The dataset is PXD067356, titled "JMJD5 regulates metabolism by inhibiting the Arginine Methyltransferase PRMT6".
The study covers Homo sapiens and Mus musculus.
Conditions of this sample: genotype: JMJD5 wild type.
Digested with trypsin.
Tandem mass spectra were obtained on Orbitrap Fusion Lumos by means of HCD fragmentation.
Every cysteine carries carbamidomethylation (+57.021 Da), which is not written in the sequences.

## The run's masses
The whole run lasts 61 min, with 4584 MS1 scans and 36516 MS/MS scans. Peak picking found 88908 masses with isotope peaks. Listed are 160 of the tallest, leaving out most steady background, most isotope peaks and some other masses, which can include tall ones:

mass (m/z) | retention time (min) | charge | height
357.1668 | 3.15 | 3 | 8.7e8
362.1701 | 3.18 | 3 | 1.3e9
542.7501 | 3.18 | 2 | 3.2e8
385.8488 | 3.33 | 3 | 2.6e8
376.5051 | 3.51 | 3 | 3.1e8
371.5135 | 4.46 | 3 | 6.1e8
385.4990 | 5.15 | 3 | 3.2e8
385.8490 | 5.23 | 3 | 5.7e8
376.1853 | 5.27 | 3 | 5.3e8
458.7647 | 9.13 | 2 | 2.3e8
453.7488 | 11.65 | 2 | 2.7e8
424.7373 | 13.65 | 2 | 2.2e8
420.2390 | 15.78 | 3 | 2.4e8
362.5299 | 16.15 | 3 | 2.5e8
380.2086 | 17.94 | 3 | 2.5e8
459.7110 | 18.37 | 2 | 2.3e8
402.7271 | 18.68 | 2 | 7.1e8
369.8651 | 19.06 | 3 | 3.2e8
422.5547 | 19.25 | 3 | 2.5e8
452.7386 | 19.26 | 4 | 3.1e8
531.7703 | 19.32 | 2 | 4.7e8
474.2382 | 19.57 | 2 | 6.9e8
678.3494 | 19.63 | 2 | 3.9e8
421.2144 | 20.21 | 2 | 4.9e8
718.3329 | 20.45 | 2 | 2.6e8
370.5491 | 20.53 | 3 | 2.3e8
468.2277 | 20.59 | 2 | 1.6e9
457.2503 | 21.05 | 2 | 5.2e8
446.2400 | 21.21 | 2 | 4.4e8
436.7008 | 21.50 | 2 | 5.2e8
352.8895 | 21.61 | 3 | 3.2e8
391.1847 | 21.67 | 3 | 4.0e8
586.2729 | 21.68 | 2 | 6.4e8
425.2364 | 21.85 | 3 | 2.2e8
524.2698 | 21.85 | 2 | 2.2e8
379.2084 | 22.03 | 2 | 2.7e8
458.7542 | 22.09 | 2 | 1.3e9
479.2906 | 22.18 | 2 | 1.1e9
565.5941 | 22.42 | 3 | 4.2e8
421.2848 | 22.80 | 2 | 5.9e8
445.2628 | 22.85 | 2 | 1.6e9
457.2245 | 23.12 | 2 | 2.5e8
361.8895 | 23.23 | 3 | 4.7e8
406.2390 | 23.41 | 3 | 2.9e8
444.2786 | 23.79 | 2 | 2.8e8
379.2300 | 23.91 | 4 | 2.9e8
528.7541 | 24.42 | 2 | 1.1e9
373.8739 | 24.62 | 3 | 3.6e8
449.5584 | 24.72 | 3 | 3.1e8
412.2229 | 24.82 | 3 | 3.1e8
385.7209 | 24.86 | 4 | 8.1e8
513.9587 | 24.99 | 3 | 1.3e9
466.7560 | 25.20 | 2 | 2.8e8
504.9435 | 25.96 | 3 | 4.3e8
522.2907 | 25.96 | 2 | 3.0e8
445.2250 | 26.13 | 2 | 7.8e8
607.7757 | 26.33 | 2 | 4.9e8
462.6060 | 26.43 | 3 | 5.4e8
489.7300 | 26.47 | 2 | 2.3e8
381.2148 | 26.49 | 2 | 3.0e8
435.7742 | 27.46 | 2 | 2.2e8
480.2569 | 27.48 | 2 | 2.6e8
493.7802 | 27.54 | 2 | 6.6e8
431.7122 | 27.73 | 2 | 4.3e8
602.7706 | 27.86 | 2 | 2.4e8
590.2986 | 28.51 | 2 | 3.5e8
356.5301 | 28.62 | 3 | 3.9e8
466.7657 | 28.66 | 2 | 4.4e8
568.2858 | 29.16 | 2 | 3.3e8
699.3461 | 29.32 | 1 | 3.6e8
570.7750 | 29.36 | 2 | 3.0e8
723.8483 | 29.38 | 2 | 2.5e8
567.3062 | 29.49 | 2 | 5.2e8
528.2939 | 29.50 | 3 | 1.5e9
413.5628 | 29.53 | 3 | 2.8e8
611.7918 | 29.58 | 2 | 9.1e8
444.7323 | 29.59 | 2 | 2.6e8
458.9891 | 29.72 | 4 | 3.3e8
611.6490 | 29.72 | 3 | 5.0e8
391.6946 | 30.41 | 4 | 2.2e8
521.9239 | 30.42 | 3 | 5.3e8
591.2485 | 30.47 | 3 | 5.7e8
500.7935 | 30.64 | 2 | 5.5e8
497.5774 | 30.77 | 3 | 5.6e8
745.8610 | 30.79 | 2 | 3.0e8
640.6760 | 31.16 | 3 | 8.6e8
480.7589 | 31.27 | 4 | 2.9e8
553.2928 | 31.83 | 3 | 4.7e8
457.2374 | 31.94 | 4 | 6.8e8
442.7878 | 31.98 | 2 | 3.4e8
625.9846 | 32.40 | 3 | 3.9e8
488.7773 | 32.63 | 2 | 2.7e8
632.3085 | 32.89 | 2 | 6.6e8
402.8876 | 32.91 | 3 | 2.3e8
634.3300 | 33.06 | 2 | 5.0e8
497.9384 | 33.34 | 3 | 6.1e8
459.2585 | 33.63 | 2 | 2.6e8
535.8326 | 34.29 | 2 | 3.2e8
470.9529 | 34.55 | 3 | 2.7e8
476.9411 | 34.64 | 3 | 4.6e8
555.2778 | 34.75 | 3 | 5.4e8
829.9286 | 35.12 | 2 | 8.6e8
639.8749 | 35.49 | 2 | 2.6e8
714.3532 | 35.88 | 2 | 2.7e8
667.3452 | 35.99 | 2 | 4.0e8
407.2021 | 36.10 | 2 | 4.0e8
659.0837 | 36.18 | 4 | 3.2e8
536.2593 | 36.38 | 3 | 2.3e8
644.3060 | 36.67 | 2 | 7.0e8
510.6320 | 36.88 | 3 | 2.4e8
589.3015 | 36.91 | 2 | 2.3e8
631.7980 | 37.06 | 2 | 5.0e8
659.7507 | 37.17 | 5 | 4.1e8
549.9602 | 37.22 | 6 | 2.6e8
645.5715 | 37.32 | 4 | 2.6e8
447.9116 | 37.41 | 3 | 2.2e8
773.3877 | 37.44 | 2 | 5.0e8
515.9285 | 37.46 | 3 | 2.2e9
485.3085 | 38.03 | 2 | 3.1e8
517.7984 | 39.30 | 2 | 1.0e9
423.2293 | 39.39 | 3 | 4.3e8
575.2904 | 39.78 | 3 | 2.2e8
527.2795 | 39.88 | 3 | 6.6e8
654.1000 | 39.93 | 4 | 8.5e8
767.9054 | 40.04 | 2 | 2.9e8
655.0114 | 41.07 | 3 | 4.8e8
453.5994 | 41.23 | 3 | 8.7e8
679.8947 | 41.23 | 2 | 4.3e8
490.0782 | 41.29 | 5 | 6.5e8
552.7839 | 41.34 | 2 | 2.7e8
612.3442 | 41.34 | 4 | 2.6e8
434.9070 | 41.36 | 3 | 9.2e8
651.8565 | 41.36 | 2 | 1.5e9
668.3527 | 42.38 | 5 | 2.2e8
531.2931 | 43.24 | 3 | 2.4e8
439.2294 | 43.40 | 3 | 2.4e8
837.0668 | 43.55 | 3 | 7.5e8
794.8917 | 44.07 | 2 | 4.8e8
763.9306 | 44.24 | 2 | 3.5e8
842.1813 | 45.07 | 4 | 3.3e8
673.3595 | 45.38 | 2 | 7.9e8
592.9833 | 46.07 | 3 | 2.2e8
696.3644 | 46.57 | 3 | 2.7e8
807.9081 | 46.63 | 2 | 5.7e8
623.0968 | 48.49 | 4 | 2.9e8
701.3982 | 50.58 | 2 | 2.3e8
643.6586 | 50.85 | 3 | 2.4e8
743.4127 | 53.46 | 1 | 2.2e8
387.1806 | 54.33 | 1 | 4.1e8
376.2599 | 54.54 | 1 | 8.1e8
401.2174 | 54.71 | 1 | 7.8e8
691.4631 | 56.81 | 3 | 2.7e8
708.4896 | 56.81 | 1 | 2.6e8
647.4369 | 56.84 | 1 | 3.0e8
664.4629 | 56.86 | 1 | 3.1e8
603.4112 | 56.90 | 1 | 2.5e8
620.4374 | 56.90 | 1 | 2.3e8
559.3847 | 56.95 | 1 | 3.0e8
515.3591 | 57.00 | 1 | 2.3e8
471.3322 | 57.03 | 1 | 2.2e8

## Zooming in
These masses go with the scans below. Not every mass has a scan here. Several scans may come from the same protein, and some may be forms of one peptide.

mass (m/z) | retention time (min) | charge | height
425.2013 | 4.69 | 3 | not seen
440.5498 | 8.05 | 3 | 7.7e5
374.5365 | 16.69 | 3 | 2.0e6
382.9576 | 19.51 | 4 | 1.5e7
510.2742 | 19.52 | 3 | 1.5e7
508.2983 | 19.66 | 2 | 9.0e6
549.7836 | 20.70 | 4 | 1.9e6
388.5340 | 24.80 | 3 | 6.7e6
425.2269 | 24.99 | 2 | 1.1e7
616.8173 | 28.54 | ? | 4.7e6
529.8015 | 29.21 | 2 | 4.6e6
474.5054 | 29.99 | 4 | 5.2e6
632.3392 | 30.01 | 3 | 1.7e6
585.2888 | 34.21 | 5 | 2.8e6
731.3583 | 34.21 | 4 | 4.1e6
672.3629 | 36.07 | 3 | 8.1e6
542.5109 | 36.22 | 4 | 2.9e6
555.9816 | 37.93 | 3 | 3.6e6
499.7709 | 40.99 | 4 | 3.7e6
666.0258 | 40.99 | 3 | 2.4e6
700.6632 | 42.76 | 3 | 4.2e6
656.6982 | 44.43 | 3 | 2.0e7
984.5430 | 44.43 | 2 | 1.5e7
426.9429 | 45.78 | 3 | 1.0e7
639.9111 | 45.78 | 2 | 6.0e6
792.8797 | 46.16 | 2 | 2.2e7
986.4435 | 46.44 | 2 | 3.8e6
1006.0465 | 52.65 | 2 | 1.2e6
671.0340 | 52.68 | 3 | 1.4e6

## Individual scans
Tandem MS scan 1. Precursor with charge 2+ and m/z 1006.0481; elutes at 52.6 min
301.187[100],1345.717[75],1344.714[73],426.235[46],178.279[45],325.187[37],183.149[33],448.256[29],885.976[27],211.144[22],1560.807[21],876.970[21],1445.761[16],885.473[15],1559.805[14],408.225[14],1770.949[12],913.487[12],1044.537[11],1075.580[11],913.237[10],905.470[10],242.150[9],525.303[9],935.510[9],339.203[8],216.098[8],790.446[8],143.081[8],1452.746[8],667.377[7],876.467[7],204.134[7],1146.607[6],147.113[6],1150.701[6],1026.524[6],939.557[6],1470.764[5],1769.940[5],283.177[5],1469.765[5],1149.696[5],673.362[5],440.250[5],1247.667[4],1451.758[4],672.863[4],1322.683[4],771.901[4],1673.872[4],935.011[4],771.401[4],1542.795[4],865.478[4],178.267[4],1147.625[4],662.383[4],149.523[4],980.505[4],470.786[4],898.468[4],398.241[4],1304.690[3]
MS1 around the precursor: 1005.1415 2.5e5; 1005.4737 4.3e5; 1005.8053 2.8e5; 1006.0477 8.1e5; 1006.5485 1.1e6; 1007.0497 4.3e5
Explained peaks:
- y1 +K, 147.113
- y2 +G, 204.134
- y3 +P, 301.187
- y4 +F, 448.256
- y6 +TL, 662.383
- y7 +Q, 790.446
- y8 +D, 905.470
- y10 +AV, 1075.580
- y11 +A, 1146.607
- y12 +T, 1247.667
- y13 +P, 1344.714
- y13(2+), 672.863
- y14 +T, 1445.761
- y15 +N, 1559.805
- y17 +PI, 1769.940
- y17(2+), 885.473
- y18(2+) +V, 935.011
- b1 +(carb)-V, 143.081
- b2 +V, 242.150
- b3 +P, 339.203
- b6 +INT, 667.377
- b8 +PT, 865.478
- y3-18, 283.177
- y15-18(2+), 771.401
- y15-17(2+), 771.901
- y17-18(2+), 876.467
- y17-17(2+), 876.970
- PI-28 internal, 183.149
- PI internal, 211.144
- NT internal, 216.098
- PIN internal, 325.187
- PINT internal, 426.235
- PTAAV internal, 440.250
- y13(2+) M+1, 673.362
- y17(2+) M+1, 885.976
- y18(2+) M+1, 935.510
- y13 M+1, 1345.717
- y15 M+1, 1560.807
ID: (carb)-VVPINTPTAAVDQTLFPGK [90%]
From: tRNA (34-2'-O)-methyltransferase regulator WDR6 (WDR6, Q9NNW5)

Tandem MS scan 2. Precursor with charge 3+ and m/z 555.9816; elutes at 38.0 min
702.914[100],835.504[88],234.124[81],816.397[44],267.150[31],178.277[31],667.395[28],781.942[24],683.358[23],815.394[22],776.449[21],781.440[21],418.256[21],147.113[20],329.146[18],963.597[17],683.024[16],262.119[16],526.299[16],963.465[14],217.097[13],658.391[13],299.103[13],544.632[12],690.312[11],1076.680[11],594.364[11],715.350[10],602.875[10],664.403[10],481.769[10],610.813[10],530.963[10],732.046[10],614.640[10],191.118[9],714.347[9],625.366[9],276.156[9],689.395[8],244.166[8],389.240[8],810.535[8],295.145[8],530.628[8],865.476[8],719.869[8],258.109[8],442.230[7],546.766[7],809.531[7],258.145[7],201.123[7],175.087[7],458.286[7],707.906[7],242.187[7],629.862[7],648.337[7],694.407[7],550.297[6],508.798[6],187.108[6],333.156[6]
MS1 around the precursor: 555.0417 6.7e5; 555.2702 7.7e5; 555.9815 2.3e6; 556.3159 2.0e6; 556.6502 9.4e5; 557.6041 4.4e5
Explained peaks:
- y1 +K, 147.113
- y2 +E, 276.156
- y3 +L, 389.240
- y4 +H, 526.299
- y5 +V, 625.366
- y7 +PL, 835.504
- y7(2+), 418.256
- y8 +K, 963.597
- y9 +L, 1076.680
- y10(2+) +Q, 602.875
- y11(2+) +E, 667.395
- y12(2+) +A, 702.914
- y13(2+) +F, 776.449
- b2 +NF, 262.119
- b3 +A, 333.156
- y2-18, 258.145
- y10-17(2+), 594.364
- y11-18(2+), 658.391
- y12-17(2+), 694.407
- a2, 234.124
- LK internal, 242.187
- EQ internal, 258.109
- AEQ internal, 329.146
- AEQL internal, 442.230
- PLVHLE internal, 689.395
ID: NFAEQLKPLVHLEK [99%]
From: Mediator of RNA polymerase II transcription subunit 18 (MED18, Q9BUE0)

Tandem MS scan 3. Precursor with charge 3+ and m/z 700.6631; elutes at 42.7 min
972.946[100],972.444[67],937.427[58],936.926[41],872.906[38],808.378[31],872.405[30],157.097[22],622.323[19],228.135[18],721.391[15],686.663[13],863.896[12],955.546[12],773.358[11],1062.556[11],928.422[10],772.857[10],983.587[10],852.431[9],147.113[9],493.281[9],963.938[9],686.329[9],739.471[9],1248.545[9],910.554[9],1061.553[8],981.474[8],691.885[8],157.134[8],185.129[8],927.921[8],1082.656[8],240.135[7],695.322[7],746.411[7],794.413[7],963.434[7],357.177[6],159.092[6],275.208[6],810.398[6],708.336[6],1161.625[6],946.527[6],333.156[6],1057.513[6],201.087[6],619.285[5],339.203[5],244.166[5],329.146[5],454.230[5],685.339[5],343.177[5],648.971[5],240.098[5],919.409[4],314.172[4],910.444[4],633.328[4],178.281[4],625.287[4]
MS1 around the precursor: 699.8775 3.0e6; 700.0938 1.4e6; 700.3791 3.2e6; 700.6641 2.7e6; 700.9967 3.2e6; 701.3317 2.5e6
Explained peaks:
- y1 +K, 147.113
- y2 +K, 275.208
- y4 +SM, 493.281
- y5 +E, 622.323
- y6 +V, 721.391
- y7 +M, 852.431
- y8 +E, 981.474
- y11(2+) +RYD, 708.336
- y12(2+) +E, 772.857
- y13(2+) +A, 808.378
- y14(2+) +Q, 872.405
- y15(2+) +E, 936.926
- y16(2+) +A, 972.444
- b1 +(carb)-L, 157.097
- b2 +A, 228.135
- b3 +E, 357.177
- b10, 1248.545
- y14-17(2+), 863.896
- y15-18(2+), 927.921
- y15-17(2+), 928.422
- y16-18(2+), 963.434
- y16-17(2+), 963.938
- AE internal, 201.087
- AEQ internal, 329.146
- y12(2+) M+1, 773.358
- y14(2+) M+1, 872.906
- y15(2+) M+1, 937.427
- y16(2+) M+1, 972.946
ID: (carb)-LAEQAERYDEMVESMKK [85%]
From: 14-3-3 protein epsilon (YWHAE, P62258)

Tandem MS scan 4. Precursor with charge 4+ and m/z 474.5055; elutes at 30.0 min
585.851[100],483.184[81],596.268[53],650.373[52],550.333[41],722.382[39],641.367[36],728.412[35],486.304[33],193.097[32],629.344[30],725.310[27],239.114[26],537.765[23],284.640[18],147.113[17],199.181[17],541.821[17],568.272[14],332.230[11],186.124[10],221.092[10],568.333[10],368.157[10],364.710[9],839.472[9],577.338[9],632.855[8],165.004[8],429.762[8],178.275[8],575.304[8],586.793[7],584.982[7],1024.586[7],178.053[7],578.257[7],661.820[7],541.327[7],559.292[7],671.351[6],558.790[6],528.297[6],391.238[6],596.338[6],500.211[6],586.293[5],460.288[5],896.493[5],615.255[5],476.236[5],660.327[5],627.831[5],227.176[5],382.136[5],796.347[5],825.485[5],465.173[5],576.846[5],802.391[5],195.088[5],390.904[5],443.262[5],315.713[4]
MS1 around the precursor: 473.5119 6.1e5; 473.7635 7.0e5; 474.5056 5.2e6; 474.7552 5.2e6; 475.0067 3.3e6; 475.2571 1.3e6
Explained peaks:
- y1 +K, 147.113
- y3 +GK, 332.230
- y4 +Q, 460.288
- y7(2+) +REI, 429.762
- y8(2+) +I, 486.304
- y9(2+) +Q, 550.333
- y10(2+) +A, 585.851
- y10(3+), 390.904
- y11(2+) +E, 650.373
- b2 +TH, 239.114
- b3 +E, 368.157
- b4 +D, 483.184
- b5 +I, 596.268
- b6 +E, 725.310
- b7 +A, 796.347
- b11(2+), 661.820
- y4-17, 443.262
- y9-18(2+), 541.327
- y9-17(2+), 541.821
- y10-18(2+), 576.846
- y10-17(2+), 577.338
- y11-18(2+), 641.367
- b4-18, 465.173
- b5-18, 578.257
- b14-17(2+), 802.391
- a5, 568.272
- GK internal, 186.124
- HED internal, 382.136
- y10(3+) M+1, 391.238
ID: THEDIEAQIREIQGKK [99%]
From: Splicing factor 3B subunit 1 (SF3B1, O75533)

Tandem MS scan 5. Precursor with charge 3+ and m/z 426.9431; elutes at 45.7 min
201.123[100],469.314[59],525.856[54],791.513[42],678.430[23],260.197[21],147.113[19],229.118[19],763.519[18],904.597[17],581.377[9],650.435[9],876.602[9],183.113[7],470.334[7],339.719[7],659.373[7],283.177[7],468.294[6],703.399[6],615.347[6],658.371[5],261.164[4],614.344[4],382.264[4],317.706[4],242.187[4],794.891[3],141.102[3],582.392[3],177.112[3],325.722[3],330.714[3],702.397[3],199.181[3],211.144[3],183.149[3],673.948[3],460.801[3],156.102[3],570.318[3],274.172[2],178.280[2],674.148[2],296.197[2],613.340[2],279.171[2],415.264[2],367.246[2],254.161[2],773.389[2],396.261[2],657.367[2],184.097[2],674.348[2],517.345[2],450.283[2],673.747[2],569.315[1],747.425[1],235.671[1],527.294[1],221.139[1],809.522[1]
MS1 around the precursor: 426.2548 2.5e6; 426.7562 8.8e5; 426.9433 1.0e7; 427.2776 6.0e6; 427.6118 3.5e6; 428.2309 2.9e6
Explained peaks:
- y1 +K, 147.113
- y2 +L, 260.197
- y4 +PI, 470.334
- y4(2+), 235.671
- y8(2+), 469.314
- y9(2+) +L, 525.856
- y10(2+) +L, 582.392
- b2 +DL, 229.118
- y2-18, 242.187
- y8-17(2+), 460.801
- y9-17(2+), 517.345
- a2, 201.123
- LP-28 internal, 183.149
- LP internal, 211.144
- PR internal, 254.161
- LPR internal, 367.246
- PRLT internal, 468.294
- PRLTPI internal, 678.430
ID: DLLPRLTPILK [99%]
From: Splicing factor 3B subunit 1 (SF3B1, O75533)

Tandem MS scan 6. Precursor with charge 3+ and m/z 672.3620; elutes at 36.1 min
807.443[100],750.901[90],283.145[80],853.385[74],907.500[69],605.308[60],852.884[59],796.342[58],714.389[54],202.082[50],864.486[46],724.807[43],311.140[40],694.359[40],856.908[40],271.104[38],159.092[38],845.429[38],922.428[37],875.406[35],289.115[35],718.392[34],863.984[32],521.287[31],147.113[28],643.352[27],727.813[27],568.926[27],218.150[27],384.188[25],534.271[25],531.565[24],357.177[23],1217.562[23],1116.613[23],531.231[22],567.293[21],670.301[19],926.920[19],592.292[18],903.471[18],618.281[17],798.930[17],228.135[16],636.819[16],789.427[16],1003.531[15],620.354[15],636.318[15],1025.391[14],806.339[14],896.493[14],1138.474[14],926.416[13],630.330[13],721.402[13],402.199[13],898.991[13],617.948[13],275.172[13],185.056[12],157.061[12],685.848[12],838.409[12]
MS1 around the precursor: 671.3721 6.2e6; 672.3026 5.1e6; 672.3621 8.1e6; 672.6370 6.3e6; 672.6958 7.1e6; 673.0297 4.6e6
Explained peaks:
- y1 +K, 147.113
- y2 +Q, 275.172
- y4 +MQ, 534.271
- y5 +A, 605.308
- y6 +L, 718.392
- y7 +A, 789.427
- y8 +N, 903.471
- y11(2+) +REA, 630.330
- y12(2+) +Q, 694.359
- y13(2+) +L, 750.901
- y14(2+) +L, 807.443
- y15(2+) +L, 863.984
- y16(2+) +S, 907.500
- b2 +SN, 202.082
- b3 +S, 289.115
- b4 +L, 402.199
- b9(2+), 521.287
- y12-17(2+), 685.848
- y14-17(2+), 798.930
- y16-17(2+), 898.991
- b2-17, 185.056
- b3-18, 271.104
- b4-18, 384.188
- y15(2+) M+1, 864.486
ID: SNSLLLQREANALAMQQK [99%]
From: Roquin-2 (RC3H2, Q9HBD1)
Likely interfering peptide: RTATVGGAMMGSTHIYDMSTVMSRK, 4+, precursor 672.82. Ions: y5 620.354, b7 643.352, b8 714.389, y6 721.402, b9 845.429, y10 1217.562

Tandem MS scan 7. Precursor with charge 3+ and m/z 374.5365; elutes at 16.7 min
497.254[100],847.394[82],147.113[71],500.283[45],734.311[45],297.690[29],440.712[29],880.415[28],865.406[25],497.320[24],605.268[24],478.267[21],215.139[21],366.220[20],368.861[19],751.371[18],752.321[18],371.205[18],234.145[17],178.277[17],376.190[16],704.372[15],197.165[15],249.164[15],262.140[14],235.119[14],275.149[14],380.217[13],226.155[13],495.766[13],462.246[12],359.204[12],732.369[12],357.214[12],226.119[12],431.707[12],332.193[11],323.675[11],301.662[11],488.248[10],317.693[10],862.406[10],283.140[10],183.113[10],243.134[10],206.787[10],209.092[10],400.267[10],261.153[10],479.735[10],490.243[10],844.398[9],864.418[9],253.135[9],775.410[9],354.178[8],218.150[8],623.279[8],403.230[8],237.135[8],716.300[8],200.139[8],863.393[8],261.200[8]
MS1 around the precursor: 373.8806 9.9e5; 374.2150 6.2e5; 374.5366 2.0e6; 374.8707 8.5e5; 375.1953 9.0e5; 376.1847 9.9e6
Explained peaks:
- y1 +K, 147.113
- y2 +D, 262.140
- y6, 751.371
- y6(2+), 376.190
- y7 +E, 880.415
- y7(2+), 440.712
- y8(2+) +L, 497.254
- b8(2+), 488.248
- y7-18, 862.406
- y7-17, 863.393
- y7-18(2+), 431.707
- b8-17(2+), 479.735
- prec-17(3+), 368.861
- ERGF internal, 490.243
ID: KLEERGFDK [98%]
From: Barrier-to-autointegration factor (BANF1, O75531)

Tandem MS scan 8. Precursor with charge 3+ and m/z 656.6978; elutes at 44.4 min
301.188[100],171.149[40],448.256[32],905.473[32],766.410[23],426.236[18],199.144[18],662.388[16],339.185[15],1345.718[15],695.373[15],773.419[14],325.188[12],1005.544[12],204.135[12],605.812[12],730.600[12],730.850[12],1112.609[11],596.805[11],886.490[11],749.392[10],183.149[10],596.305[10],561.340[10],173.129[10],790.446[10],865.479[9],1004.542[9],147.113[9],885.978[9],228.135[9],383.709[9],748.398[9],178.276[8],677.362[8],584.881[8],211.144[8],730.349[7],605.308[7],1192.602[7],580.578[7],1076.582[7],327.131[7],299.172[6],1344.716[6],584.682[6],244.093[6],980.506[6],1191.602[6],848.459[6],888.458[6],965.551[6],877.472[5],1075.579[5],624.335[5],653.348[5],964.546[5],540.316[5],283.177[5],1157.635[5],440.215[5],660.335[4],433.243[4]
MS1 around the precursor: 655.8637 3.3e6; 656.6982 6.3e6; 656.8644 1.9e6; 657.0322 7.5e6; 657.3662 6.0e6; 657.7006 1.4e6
Against scan 1, this peptide measures about 43.01 Da lighter. Shared peaks include that scan's y2, y3, y4, y6, y7, y8, y10 and y13. Shifted by that mass: that scan's b2 to 199.144.
Explained peaks:
- y1 +K, 147.113
- y2 +G, 204.135
- y3 +P, 301.188
- y4 +F, 448.256
- y5 +L, 561.340
- y6 +T, 662.388
- y7 +Q, 790.446
- y8 +D, 905.473
- y9 +V, 1004.542
- y10 +A, 1075.579
- y12(2+) +TA, 624.335
- y13 +P, 1344.716
- b2 +VV, 199.144
- b10, 964.546
- y3-18, 283.177
- y7-17, 773.419
- a2, 171.149
- PI-28 internal, 183.149
- PI internal, 211.144
- IN internal, 228.135
- DQ internal, 244.093
- PIN internal, 325.188
- PINT internal, 426.236
- b10 M+1, 965.551
- y10 M+1, 1076.582
ID: VVPINTPTAAVDQTLFPGK [99%]
From: tRNA (34-2'-O)-methyltransferase regulator WDR6 (WDR6, Q9NNW5)

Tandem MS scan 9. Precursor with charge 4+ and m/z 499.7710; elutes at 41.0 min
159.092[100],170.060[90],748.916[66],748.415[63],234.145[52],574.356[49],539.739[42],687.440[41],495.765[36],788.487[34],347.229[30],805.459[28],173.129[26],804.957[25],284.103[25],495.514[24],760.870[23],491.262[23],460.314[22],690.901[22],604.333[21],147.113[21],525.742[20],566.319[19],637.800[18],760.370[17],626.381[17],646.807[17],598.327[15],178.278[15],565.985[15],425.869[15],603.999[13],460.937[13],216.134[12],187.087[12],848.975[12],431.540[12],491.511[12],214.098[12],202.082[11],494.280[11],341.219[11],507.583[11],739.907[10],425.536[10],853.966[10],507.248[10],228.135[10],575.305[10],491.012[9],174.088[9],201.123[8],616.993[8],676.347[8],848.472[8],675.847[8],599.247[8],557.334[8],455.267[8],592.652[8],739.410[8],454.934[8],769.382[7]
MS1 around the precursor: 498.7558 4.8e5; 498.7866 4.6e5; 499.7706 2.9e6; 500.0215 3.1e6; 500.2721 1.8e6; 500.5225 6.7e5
Explained peaks:
- y1 +K, 147.113
- y2 +S, 234.145
- y3 +L, 347.229
- y4 +L, 460.314
- y5 +N, 574.356
- y6 +L, 687.440
- y7 +T, 788.487
- y11(2+), 626.381
- y12(2+) +E, 690.901
- y12(3+), 460.937
- y13(2+) +D, 748.415
- y14(2+) +L, 804.957
- y15(2+) +S, 848.472
- y15(3+), 565.985
- y16(3+) +N, 603.999
- y2-18, 216.134
- y5-17, 557.334
- y13-18(2+), 739.410
- y13-17(2+), 739.907
- b2-17, 284.103
- b5-17, 599.247
- b9-17(2+), 539.739
- b11-17(2+), 646.807
- b13-17(2+), 760.370
- prec-17(4+), 495.514
- SL-28 internal, 173.129
- NS-28 internal, 174.088
- SL internal, 201.123
- NS internal, 202.082
- LN internal, 228.135
- LNL internal, 341.219
- imm W, 159.092
- prec-17(4+) M+1, 495.765
- y15(3+) M+1, 566.319
- y16(3+) M+1, 604.333
- y13(2+) M+1, 748.916
- b13-17(2+) M+1, 760.870
- y14(2+) M+1, 805.459
- y15(2+) M+1, 848.975
ID: WNSLDEGRHLTLNLLSK [99%]
From: Roquin-2 (RC3H2, Q9HBD1)

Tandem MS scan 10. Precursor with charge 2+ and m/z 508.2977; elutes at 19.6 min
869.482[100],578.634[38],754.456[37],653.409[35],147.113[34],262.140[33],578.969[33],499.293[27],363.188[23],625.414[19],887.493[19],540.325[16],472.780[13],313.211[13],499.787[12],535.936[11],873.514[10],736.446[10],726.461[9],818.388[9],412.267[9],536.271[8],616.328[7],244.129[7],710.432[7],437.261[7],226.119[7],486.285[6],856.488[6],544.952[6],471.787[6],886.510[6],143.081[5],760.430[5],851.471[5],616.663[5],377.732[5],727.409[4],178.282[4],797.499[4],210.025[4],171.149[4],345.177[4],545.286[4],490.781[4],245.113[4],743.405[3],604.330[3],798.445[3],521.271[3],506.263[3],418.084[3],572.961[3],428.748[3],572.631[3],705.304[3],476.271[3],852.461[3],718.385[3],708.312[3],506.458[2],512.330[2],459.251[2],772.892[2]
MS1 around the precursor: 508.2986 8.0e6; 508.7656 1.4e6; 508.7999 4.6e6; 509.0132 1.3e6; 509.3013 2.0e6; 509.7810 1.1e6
Explained peaks:
- y1 +K, 147.113
- y2 +D, 262.140
- y3 +T, 363.188
- y4 +I, 476.271
- y5 +Q, 604.330
- y6 +R, 760.430
- y7 +L, 873.514
- y7(2+), 437.261
- y8(2+) +A, 472.780
- b2 +AA, 143.081
- b4 +LR, 412.267
- b5 +Q, 540.325
- b6 +I, 653.409
- b7 +T, 754.456
- b7(2+), 377.732
- b8 +D, 869.482
- y2-18, 244.129
- y2-17, 245.113
- y3-18, 345.177
- y6-17, 743.405
- y7-17, 856.488
- y7-17(2+), 428.748
- b7-18, 736.446
- b8-18, 851.471
- b8-17, 852.461
- a5, 512.330
- a6, 625.414
- a7, 726.461
- prec-18(2+), 499.293
- prec-17(2+), 499.787
ID: AALRQITDK [99%]
From: Splicing factor 3B subunit 1 (SF3B1, O75533)

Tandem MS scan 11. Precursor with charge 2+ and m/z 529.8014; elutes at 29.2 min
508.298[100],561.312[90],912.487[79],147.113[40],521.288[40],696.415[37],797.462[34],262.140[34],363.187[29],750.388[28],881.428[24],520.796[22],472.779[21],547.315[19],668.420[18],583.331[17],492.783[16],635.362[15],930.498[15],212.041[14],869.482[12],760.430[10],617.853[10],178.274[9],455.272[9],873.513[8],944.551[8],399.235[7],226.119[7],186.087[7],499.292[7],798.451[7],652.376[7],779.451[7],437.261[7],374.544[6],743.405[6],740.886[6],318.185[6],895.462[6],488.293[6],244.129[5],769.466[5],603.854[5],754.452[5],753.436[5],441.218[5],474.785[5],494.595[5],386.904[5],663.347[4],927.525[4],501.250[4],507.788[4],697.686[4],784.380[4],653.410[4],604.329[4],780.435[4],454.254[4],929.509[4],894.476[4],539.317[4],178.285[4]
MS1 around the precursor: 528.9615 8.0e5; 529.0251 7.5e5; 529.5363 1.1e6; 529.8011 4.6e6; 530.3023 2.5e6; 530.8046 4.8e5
Relative to scan 10, this peptide measures about 43.01 Da heavier. The peaks in common include scan 10's y1, y2, y3, y5, y6, y7, y7(2+) and y8(2+). Shifted by that mass: that scan's b2 to 186.087, b4 to 455.272, b5 to 583.331, b6 to 696.415, b7 to 797.462.
Explained peaks:
- y1 +K, 147.113
- y2 +D, 262.140
- y3 +T, 363.187
- y5 +QI, 604.329
- y6 +R, 760.430
- y7 +L, 873.513
- y7(2+), 437.261
- y8 +A, 944.551
- y8(2+), 472.779
- b2 +(carb)-AA, 186.087
- b4 +LR, 455.272
- b5 +Q, 583.331
- b6 +I, 696.415
- b7 +T, 797.462
- b7(2+), 399.235
- b8 +D, 912.487
- y2-18, 244.129
- y6-17, 743.405
- y8-17, 927.525
- b7-18, 779.451
- b7-17, 780.435
- b8-18, 894.476
- b8-17, 895.462
- a6, 668.420
- a7, 769.466
- prec-18(2+), 520.796
- prec-17(2+), 521.288
ID: (carb)-AALRQITDK [90%]
From: Splicing factor 3B subunit 1 (SF3B1, O75533)

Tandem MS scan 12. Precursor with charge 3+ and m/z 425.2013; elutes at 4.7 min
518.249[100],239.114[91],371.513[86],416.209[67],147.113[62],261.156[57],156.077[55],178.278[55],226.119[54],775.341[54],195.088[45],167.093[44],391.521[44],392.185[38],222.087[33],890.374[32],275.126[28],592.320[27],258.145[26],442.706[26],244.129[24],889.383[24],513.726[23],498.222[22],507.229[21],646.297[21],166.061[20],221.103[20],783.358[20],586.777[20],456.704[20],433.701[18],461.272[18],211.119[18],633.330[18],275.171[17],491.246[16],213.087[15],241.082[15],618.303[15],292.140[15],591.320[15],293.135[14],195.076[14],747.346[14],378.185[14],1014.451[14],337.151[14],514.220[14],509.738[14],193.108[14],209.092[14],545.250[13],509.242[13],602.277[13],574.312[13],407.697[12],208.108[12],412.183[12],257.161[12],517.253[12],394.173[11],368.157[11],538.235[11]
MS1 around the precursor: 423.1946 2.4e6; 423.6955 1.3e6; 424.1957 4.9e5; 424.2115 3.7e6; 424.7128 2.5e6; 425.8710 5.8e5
Explained peaks:
- y1 +K, 147.113
- y2 +N, 261.156
- y4 +TE, 491.246
- y8(2+), 518.249
- y9(2+) +H, 586.777
- y9(3+), 391.521
- b2 +TH, 239.114
- b3 +E, 368.157
- b6 +RMQ, 783.358
- b6(2+), 392.185
- b7(2+) +T, 442.706
- b8(2+) +E, 507.229
- y2-17, 244.129
- y5-17, 602.277
- y8-18(2+), 509.242
- y8-17(2+), 509.738
- b2-18, 221.103
- b7-18(2+), 433.701
- b8-18(2+), 498.222
- a2, 211.119
- RMQ internal, 416.209
- RMQT internal, 517.253
- ERMQ internal, 545.250
ID: THERMQTENK [99%]
From: SAGA-associated factor 29 (SGF29, Q96ES7)

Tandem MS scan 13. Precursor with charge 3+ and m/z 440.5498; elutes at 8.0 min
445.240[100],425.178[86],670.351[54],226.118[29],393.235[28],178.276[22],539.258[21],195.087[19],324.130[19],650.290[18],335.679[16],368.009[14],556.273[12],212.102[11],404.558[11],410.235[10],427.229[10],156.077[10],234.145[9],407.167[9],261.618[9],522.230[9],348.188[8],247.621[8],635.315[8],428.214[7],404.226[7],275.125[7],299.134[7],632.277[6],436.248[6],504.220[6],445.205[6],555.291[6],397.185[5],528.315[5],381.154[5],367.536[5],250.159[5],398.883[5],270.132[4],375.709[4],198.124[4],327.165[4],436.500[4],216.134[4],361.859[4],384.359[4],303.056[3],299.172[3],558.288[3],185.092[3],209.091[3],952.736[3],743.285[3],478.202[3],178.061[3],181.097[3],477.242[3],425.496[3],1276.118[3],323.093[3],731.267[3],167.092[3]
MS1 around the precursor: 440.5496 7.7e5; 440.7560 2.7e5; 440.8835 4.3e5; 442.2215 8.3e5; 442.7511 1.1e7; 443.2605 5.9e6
Explained peaks:
- y2 +SK, 234.145
- y3 +N, 348.188
- y4 +P, 445.240
- y6 +PQ, 670.351
- y6(2+), 335.679
- b2 +GH, 195.087
- b3 +E, 324.130
- b4 +T, 425.178
- b5 +P, 522.230
- b5(2+), 261.618
- b6 +Q, 650.290
- y2-18, 216.134
- y4-18, 427.229
- y4-17, 428.214
- y5-18, 555.291
- y5-17, 556.273
- y6-17(2+), 327.165
- b4-18, 407.167
- b5-18, 504.220
- b6-18, 632.277
- a2, 167.092
- a4, 397.185
- PQ-28 internal, 198.124
- PN internal, 212.102
- PQ internal, 226.118
- PNS internal, 299.134
ID: GHETPQPQPNSK [99%]
From: Roquin-2 (RC3H2, Q9HBD1)

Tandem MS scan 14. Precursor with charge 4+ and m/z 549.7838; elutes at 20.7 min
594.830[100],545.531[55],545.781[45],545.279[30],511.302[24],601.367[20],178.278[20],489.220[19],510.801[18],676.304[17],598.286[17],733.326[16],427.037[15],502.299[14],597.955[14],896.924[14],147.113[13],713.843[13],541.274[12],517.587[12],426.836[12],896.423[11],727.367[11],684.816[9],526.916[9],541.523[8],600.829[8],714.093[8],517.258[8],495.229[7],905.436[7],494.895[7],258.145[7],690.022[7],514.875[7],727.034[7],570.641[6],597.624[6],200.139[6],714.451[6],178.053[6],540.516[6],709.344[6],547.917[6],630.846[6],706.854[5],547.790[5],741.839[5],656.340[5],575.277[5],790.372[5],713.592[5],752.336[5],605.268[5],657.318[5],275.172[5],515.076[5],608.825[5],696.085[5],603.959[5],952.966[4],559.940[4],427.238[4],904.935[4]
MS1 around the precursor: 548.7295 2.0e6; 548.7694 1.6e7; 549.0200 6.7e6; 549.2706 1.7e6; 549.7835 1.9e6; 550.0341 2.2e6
Explained peaks:
- y1 +K, 147.113
- y2 +Q, 275.172
- y4 +NI, 502.299
- y5 +V, 601.367
- y6 +L, 714.451
- y14(3+), 570.641
- y16(3+) +QE, 656.340
- y17(3+) +T, 690.022
- b11(2+), 684.816
- b12(2+) +N, 741.839
- b12(3+), 494.895
- b15(2+) +LVN, 904.935
- y2-17, 258.145
- b11-17(2+), 676.304
- b12-17(2+), 733.326
- b15-17(2+), 896.423
- b16-17(2+), 952.966
- prec-18(4+), 545.279
- prec-17(4+), 545.531
- b12(3+) M+1, 495.229
- prec-17(4+) M+1, 545.781
- b15-17(2+) M+1, 896.924
- b15(2+) M+1, 905.436
ID: QTQEERSRSEHNLVNIQK [99%]
From: SAGA-associated factor 29 (SGF29, Q96ES7)

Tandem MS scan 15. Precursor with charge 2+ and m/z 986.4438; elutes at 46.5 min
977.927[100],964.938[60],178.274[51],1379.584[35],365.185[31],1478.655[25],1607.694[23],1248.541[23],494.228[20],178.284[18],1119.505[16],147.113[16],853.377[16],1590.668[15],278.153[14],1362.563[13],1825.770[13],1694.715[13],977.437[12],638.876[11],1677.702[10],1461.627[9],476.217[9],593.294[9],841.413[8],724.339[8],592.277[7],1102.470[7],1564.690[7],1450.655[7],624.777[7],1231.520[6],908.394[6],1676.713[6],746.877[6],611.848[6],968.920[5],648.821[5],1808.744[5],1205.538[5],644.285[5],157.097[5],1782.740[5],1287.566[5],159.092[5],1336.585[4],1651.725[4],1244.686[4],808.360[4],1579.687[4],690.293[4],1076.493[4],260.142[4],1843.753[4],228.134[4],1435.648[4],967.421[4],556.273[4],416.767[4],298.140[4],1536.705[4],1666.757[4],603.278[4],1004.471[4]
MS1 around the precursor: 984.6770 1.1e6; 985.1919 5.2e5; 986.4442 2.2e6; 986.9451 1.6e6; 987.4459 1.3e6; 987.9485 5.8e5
Against scan 3, this peptide measures about 128.09 Da lighter. The peaks in common include that scan's b1, b2, b10 and y1. Moved by the same mass: that scan's y4 to 365.185 (y3 here), y5 to 494.228 (y4 here), y6 to 593.294 (y5 here), y7 to 724.339 (y6 here), y8 to 853.377 (y7 here).
Explained peaks:
- y1 +K, 147.113
- y2 +M, 278.153
- y3 +S, 365.185
- y4 +E, 494.228
- y5 +V, 593.294
- y6 +M, 724.339
- y7 +E, 853.377
- y10 +RYD, 1287.566
- y10(2+), 644.285
- y13(2+) +QAE, 808.360
- y15(2+) +AE, 908.394
- b1 +(carb)-L, 157.097
- b2 +A, 228.134
- b5 +EQA, 556.273
- b7 +ER, 841.413
- b8 +Y, 1004.471
- b9 +D, 1119.505
- b10 +E, 1248.541
- b10(2+), 624.777
- b11 +M, 1379.584
- b11(2+), 690.293
- b12 +V, 1478.655
- b13 +E, 1607.694
- b14 +S, 1694.715
- b15 +M, 1825.770
- y2-18, 260.142
- y4-18, 476.217
- b9-17, 1102.470
- b10-17, 1231.520
- b11-17, 1362.563
- b12-17, 1461.627
- b13-17, 1590.668
- b14-18, 1676.713
- b14-17, 1677.702
- b15-17, 1808.744
- a12, 1450.655
- prec-18(2+), 977.437
- prec-17(2+), 977.927
ID: (carb)-LAEQAERYDEMVESMK [75%]
From: 14-3-3 protein epsilon (YWHAE, P62258), if the peptide is right

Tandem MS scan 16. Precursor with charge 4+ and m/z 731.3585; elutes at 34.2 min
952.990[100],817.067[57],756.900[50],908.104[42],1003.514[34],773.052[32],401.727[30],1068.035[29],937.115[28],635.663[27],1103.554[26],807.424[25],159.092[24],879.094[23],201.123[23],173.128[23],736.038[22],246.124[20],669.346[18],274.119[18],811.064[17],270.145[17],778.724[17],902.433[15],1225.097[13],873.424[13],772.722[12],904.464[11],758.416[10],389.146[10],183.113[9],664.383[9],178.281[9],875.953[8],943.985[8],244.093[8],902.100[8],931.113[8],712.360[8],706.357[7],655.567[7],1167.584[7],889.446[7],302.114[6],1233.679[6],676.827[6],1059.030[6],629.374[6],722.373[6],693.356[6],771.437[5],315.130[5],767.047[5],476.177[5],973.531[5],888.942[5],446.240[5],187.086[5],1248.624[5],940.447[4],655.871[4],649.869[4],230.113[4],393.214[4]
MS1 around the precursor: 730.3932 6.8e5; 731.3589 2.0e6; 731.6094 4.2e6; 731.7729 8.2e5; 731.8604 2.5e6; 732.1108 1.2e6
Explained peaks:
- y6, 629.374
- y7 +E, 758.416
- y13(2+), 756.900
- y14(2+) +T, 807.424
- y15(2+) +H, 875.953
- y16(2+) +G, 904.464
- y17(2+) +P, 952.990
- y17(3+), 635.663
- y18(2+) +T, 1003.514
- y18(3+), 669.346
- y19(2+) +E, 1068.035
- y19(3+), 712.360
- y20(2+) +A, 1103.554
- y20(3+), 736.038
- y21(2+) +Q, 1167.584
- y21(3+), 778.724
- y22(2+) +D, 1225.097
- y22(3+), 817.067
- y23(3+) +W, 879.094
- y24(3+) +S, 908.104
- y25(3+) +S, 937.115
- b2 +LS, 201.123
- b24(3+), 902.433
- y17-18(2+), 943.985
- y19-18(2+), 1059.030
- b2-18, 183.113
- b3-18, 270.145
- a2, 173.128
- DQ internal, 244.093
- SW-28 internal, 246.124
- SW internal, 274.119
- WD internal, 302.114
- DQA internal, 315.130
- SWD internal, 389.146
- SSWD internal, 476.177
- imm W, 159.092
ID: LSSWDQAETPGHTPSLRWDETPGRAK [99%]
From: Splicing factor 3B subunit 1 (SF3B1, O75533)

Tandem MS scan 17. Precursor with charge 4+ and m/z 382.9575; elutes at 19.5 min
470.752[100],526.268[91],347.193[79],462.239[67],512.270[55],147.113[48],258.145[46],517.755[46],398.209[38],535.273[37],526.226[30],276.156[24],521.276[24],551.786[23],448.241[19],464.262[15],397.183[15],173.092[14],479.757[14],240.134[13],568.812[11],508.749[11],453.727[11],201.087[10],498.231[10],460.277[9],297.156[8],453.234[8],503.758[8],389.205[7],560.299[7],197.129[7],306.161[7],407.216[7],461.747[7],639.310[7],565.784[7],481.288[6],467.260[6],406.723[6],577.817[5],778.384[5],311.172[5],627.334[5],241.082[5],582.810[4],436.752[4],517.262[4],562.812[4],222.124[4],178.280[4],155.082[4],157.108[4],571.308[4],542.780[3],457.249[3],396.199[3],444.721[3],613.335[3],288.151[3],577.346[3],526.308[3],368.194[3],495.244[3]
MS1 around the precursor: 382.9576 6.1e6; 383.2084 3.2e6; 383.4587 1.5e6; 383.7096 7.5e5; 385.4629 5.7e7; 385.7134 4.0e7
Explained peaks:
- y1 +K, 147.113
- y2 +E, 276.156
- y3 +A, 347.193
- y4 +L, 460.277
- y7(2+) +RQQ, 436.752
- y11(3+), 467.260
- b6(2+), 407.216
- b8(2+) +QQ, 535.273
- b10(2+) +LA, 627.334
- y2-18, 258.145
- y5-17, 571.308
- b2-18, 241.082
- b3-18, 397.183
- b4-18, 526.226
- b5-18, 639.310
- b6-18(2+), 398.209
- b7-18(2+), 462.239
- b8-18(2+), 526.268
- b9-18(2+), 582.810
- AE-28 internal, 173.092
- AE internal, 201.087
- IRQQ internal, 526.308
ID: EEREIRQQLAEK [99%]
From: Splicing factor 3B subunit 1 (SF3B1, O75533)

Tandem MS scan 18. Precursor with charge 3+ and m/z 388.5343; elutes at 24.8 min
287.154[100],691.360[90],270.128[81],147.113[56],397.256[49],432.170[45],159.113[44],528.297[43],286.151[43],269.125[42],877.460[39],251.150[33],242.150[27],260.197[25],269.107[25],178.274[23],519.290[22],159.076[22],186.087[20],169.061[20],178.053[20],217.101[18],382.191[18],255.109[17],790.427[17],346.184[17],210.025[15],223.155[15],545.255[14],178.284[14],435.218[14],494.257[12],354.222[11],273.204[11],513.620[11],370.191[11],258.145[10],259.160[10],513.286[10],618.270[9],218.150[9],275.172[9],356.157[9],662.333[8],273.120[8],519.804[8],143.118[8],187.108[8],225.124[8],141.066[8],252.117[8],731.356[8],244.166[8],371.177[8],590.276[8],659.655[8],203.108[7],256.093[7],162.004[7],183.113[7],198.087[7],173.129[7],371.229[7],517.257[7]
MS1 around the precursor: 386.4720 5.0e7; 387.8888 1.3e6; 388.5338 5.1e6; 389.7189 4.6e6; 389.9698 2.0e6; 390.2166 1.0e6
Explained peaks:
- y1 +K, 147.113
- y2 +L, 260.197
- y3 +H, 397.256
- y4 +M, 528.297
- y5 +Y, 691.360
- y5(2+), 346.184
- y6 +V, 790.427
- y7 +S, 877.460
- b2 +TG, 159.076
- y8-18(2+), 494.257
- b2-18, 141.066
- b3-18, 269.125
- b4-18, 356.157
- GQS-18 internal, 255.109
- GQS internal, 273.120
- MHL internal, 382.191
- YMH internal, 432.170
- YMHL internal, 545.255
ID: TGQSVYMHLK [99%]
From: Ubiquitin carboxyl-terminal hydrolase 13 (USP13, Q92995)

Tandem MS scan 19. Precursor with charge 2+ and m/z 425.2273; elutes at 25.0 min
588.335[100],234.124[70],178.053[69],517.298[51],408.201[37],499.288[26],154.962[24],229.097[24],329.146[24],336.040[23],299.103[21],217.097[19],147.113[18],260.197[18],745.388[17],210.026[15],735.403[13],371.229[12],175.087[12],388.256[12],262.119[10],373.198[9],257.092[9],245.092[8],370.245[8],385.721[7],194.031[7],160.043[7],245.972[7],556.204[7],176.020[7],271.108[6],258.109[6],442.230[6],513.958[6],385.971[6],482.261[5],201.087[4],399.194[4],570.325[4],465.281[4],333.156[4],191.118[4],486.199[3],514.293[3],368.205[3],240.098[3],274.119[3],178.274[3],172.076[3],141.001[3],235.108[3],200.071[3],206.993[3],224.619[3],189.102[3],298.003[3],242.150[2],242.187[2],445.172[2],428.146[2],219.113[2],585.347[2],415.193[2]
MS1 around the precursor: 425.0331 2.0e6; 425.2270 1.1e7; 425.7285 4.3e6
Relative to scan 2, the neutral mass is about 816.48 Da lighter. The peaks in common include that scan's b2, b3 and y1. Shifted by that mass, divided by the ion's charge: that scan's y9 to 260.197 (y2 here), y13(2+) to 368.205 (y6(2+) here).
Explained peaks:
- y1 +K, 147.113
- y2 +L, 260.197
- y3 +Q, 388.256
- y4 +E, 517.298
- y5 +A, 588.335
- y6 +F, 735.403
- y6(2+), 368.205
- b2 +NF, 262.119
- b3 +A, 333.156
- y2-18, 242.187
- y3-18, 370.245
- y3-17, 371.229
- y4-18, 499.288
- y5-18, 570.325
- b2-17, 245.092
- b4-17, 445.172
- a2, 234.124
- FA-28 internal, 191.118
- AE internal, 201.087
- FA internal, 219.113
- EQ-18 internal, 240.098
- QL internal, 242.150
- EQ internal, 258.109
- AEQ internal, 329.146
- AEQL internal, 442.230
ID: NFAEQLK [99%]
From: Mediator of RNA polymerase II transcription subunit 18 (MED18, Q9BUE0)

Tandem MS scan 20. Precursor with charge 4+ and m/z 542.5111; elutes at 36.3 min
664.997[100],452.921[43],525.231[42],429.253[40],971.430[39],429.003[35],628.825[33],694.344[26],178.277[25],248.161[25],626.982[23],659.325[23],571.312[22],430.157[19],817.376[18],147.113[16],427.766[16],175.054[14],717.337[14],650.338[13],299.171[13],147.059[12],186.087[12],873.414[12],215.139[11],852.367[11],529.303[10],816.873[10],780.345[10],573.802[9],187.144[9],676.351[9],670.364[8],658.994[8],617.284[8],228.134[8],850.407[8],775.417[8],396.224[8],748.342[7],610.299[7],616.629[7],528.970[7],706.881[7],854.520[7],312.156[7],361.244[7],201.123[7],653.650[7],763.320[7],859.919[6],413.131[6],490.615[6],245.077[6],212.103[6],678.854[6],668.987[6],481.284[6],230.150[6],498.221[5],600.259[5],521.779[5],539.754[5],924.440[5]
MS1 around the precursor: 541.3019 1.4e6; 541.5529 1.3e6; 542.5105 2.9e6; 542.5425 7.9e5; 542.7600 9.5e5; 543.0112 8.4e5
Explained peaks:
- y1 +K, 147.113
- y2 +T, 248.161
- y3 +L, 361.244
- y8(2+), 521.779
- y9(2+) +V, 571.312
- y10(2+) +D, 628.825
- y11(2+) +M, 694.344
- y15(3+), 626.982
- y16(3+) +N, 664.997
- b1 +(carb)-M, 175.054
- b5, 617.284
- b6 +Y, 780.345
- y2-18, 230.150
- b4-18, 498.221
- b5-17, 600.259
- b6-17, 763.320
- a1, 147.059
ID: (carb)-MNARTYMDVMREQHLTK [90%]
From: Splicing factor 3B subunit 1 (SF3B1, O75533)

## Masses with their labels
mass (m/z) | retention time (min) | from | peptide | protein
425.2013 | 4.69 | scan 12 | THERMQTENK | SGF29
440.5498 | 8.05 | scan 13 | GHETPQPQPNSK | RC3H2
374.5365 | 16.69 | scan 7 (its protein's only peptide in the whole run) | KLEERGFDK | BANF1 (rests on one peptide)
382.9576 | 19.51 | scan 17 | EEREIRQQLAEK | SF3B1
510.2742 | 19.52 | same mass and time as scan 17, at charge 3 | EEREIRQQLAEK | SF3B1
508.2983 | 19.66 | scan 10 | AALRQITDK | SF3B1
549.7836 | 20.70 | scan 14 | QTQEERSRSEHNLVNIQK | SGF29
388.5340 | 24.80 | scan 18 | TGQSVYMHLK | USP13
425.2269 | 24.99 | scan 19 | NFAEQLK | MED18
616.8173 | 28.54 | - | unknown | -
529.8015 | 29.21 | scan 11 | (carb)-AALRQITDK | SF3B1
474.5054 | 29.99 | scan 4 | THEDIEAQIREIQGKK | SF3B1
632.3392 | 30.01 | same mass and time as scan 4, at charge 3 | THEDIEAQIREIQGKK | SF3B1
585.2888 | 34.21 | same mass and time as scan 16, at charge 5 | LSSWDQAETPGHTPSLRWDETPGRAK | SF3B1
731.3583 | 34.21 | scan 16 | LSSWDQAETPGHTPSLRWDETPGRAK | SF3B1
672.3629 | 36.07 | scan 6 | SNSLLLQREANALAMQQK | RC3H2
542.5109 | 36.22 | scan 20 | (carb)-MNARTYMDVMREQHLTK | SF3B1
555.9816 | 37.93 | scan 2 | NFAEQLKPLVHLEK | MED18
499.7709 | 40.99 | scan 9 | WNSLDEGRHLTLNLLSK | RC3H2
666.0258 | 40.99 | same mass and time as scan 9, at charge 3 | WNSLDEGRHLTLNLLSK | RC3H2
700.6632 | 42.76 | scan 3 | (carb)-LAEQAERYDEMVESMKK | YWHAE
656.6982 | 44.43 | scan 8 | VVPINTPTAAVDQTLFPGK | WDR6
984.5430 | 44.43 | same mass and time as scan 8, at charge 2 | VVPINTPTAAVDQTLFPGK | WDR6
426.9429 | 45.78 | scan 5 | DLLPRLTPILK | SF3B1
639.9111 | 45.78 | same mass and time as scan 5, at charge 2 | DLLPRLTPILK | SF3B1
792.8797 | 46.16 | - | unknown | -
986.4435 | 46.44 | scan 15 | (carb)-LAEQAERYDEMVESMK (uncertain) | YWHAE, if the peptide is right
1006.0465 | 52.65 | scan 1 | (carb)-VVPINTPTAAVDQTLFPGK | WDR6
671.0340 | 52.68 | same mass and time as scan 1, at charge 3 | (carb)-VVPINTPTAAVDQTLFPGK | WDR6

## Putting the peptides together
- Scans 2 and 19: 2 peptides of Mediator of RNA polymerase II transcription subunit 18 (MED18, Q9BUE0). These scans cover residues 188-201 of its 208 residues.
- Scans 4, 5, 10, 11, 16, 17 and 20: 6 peptides of Splicing factor 3B subunit 1 (SF3B1, O75533). These scans cover residues 7-22, 147-175, 215-240, 514-522 and 1015-1025 of its 1304 residues.
- Scans 6, 9 and 13: 3 peptides of Roquin-2 (RC3H2, Q9HBD1). These scans cover residues 399-410 and 997-1031 of its 1191 residues.
- Scans 12 and 14: 2 peptides of SAGA-associated factor 29 (SGF29, Q96ES7). These scans cover residues 23-50 of its 293 residues.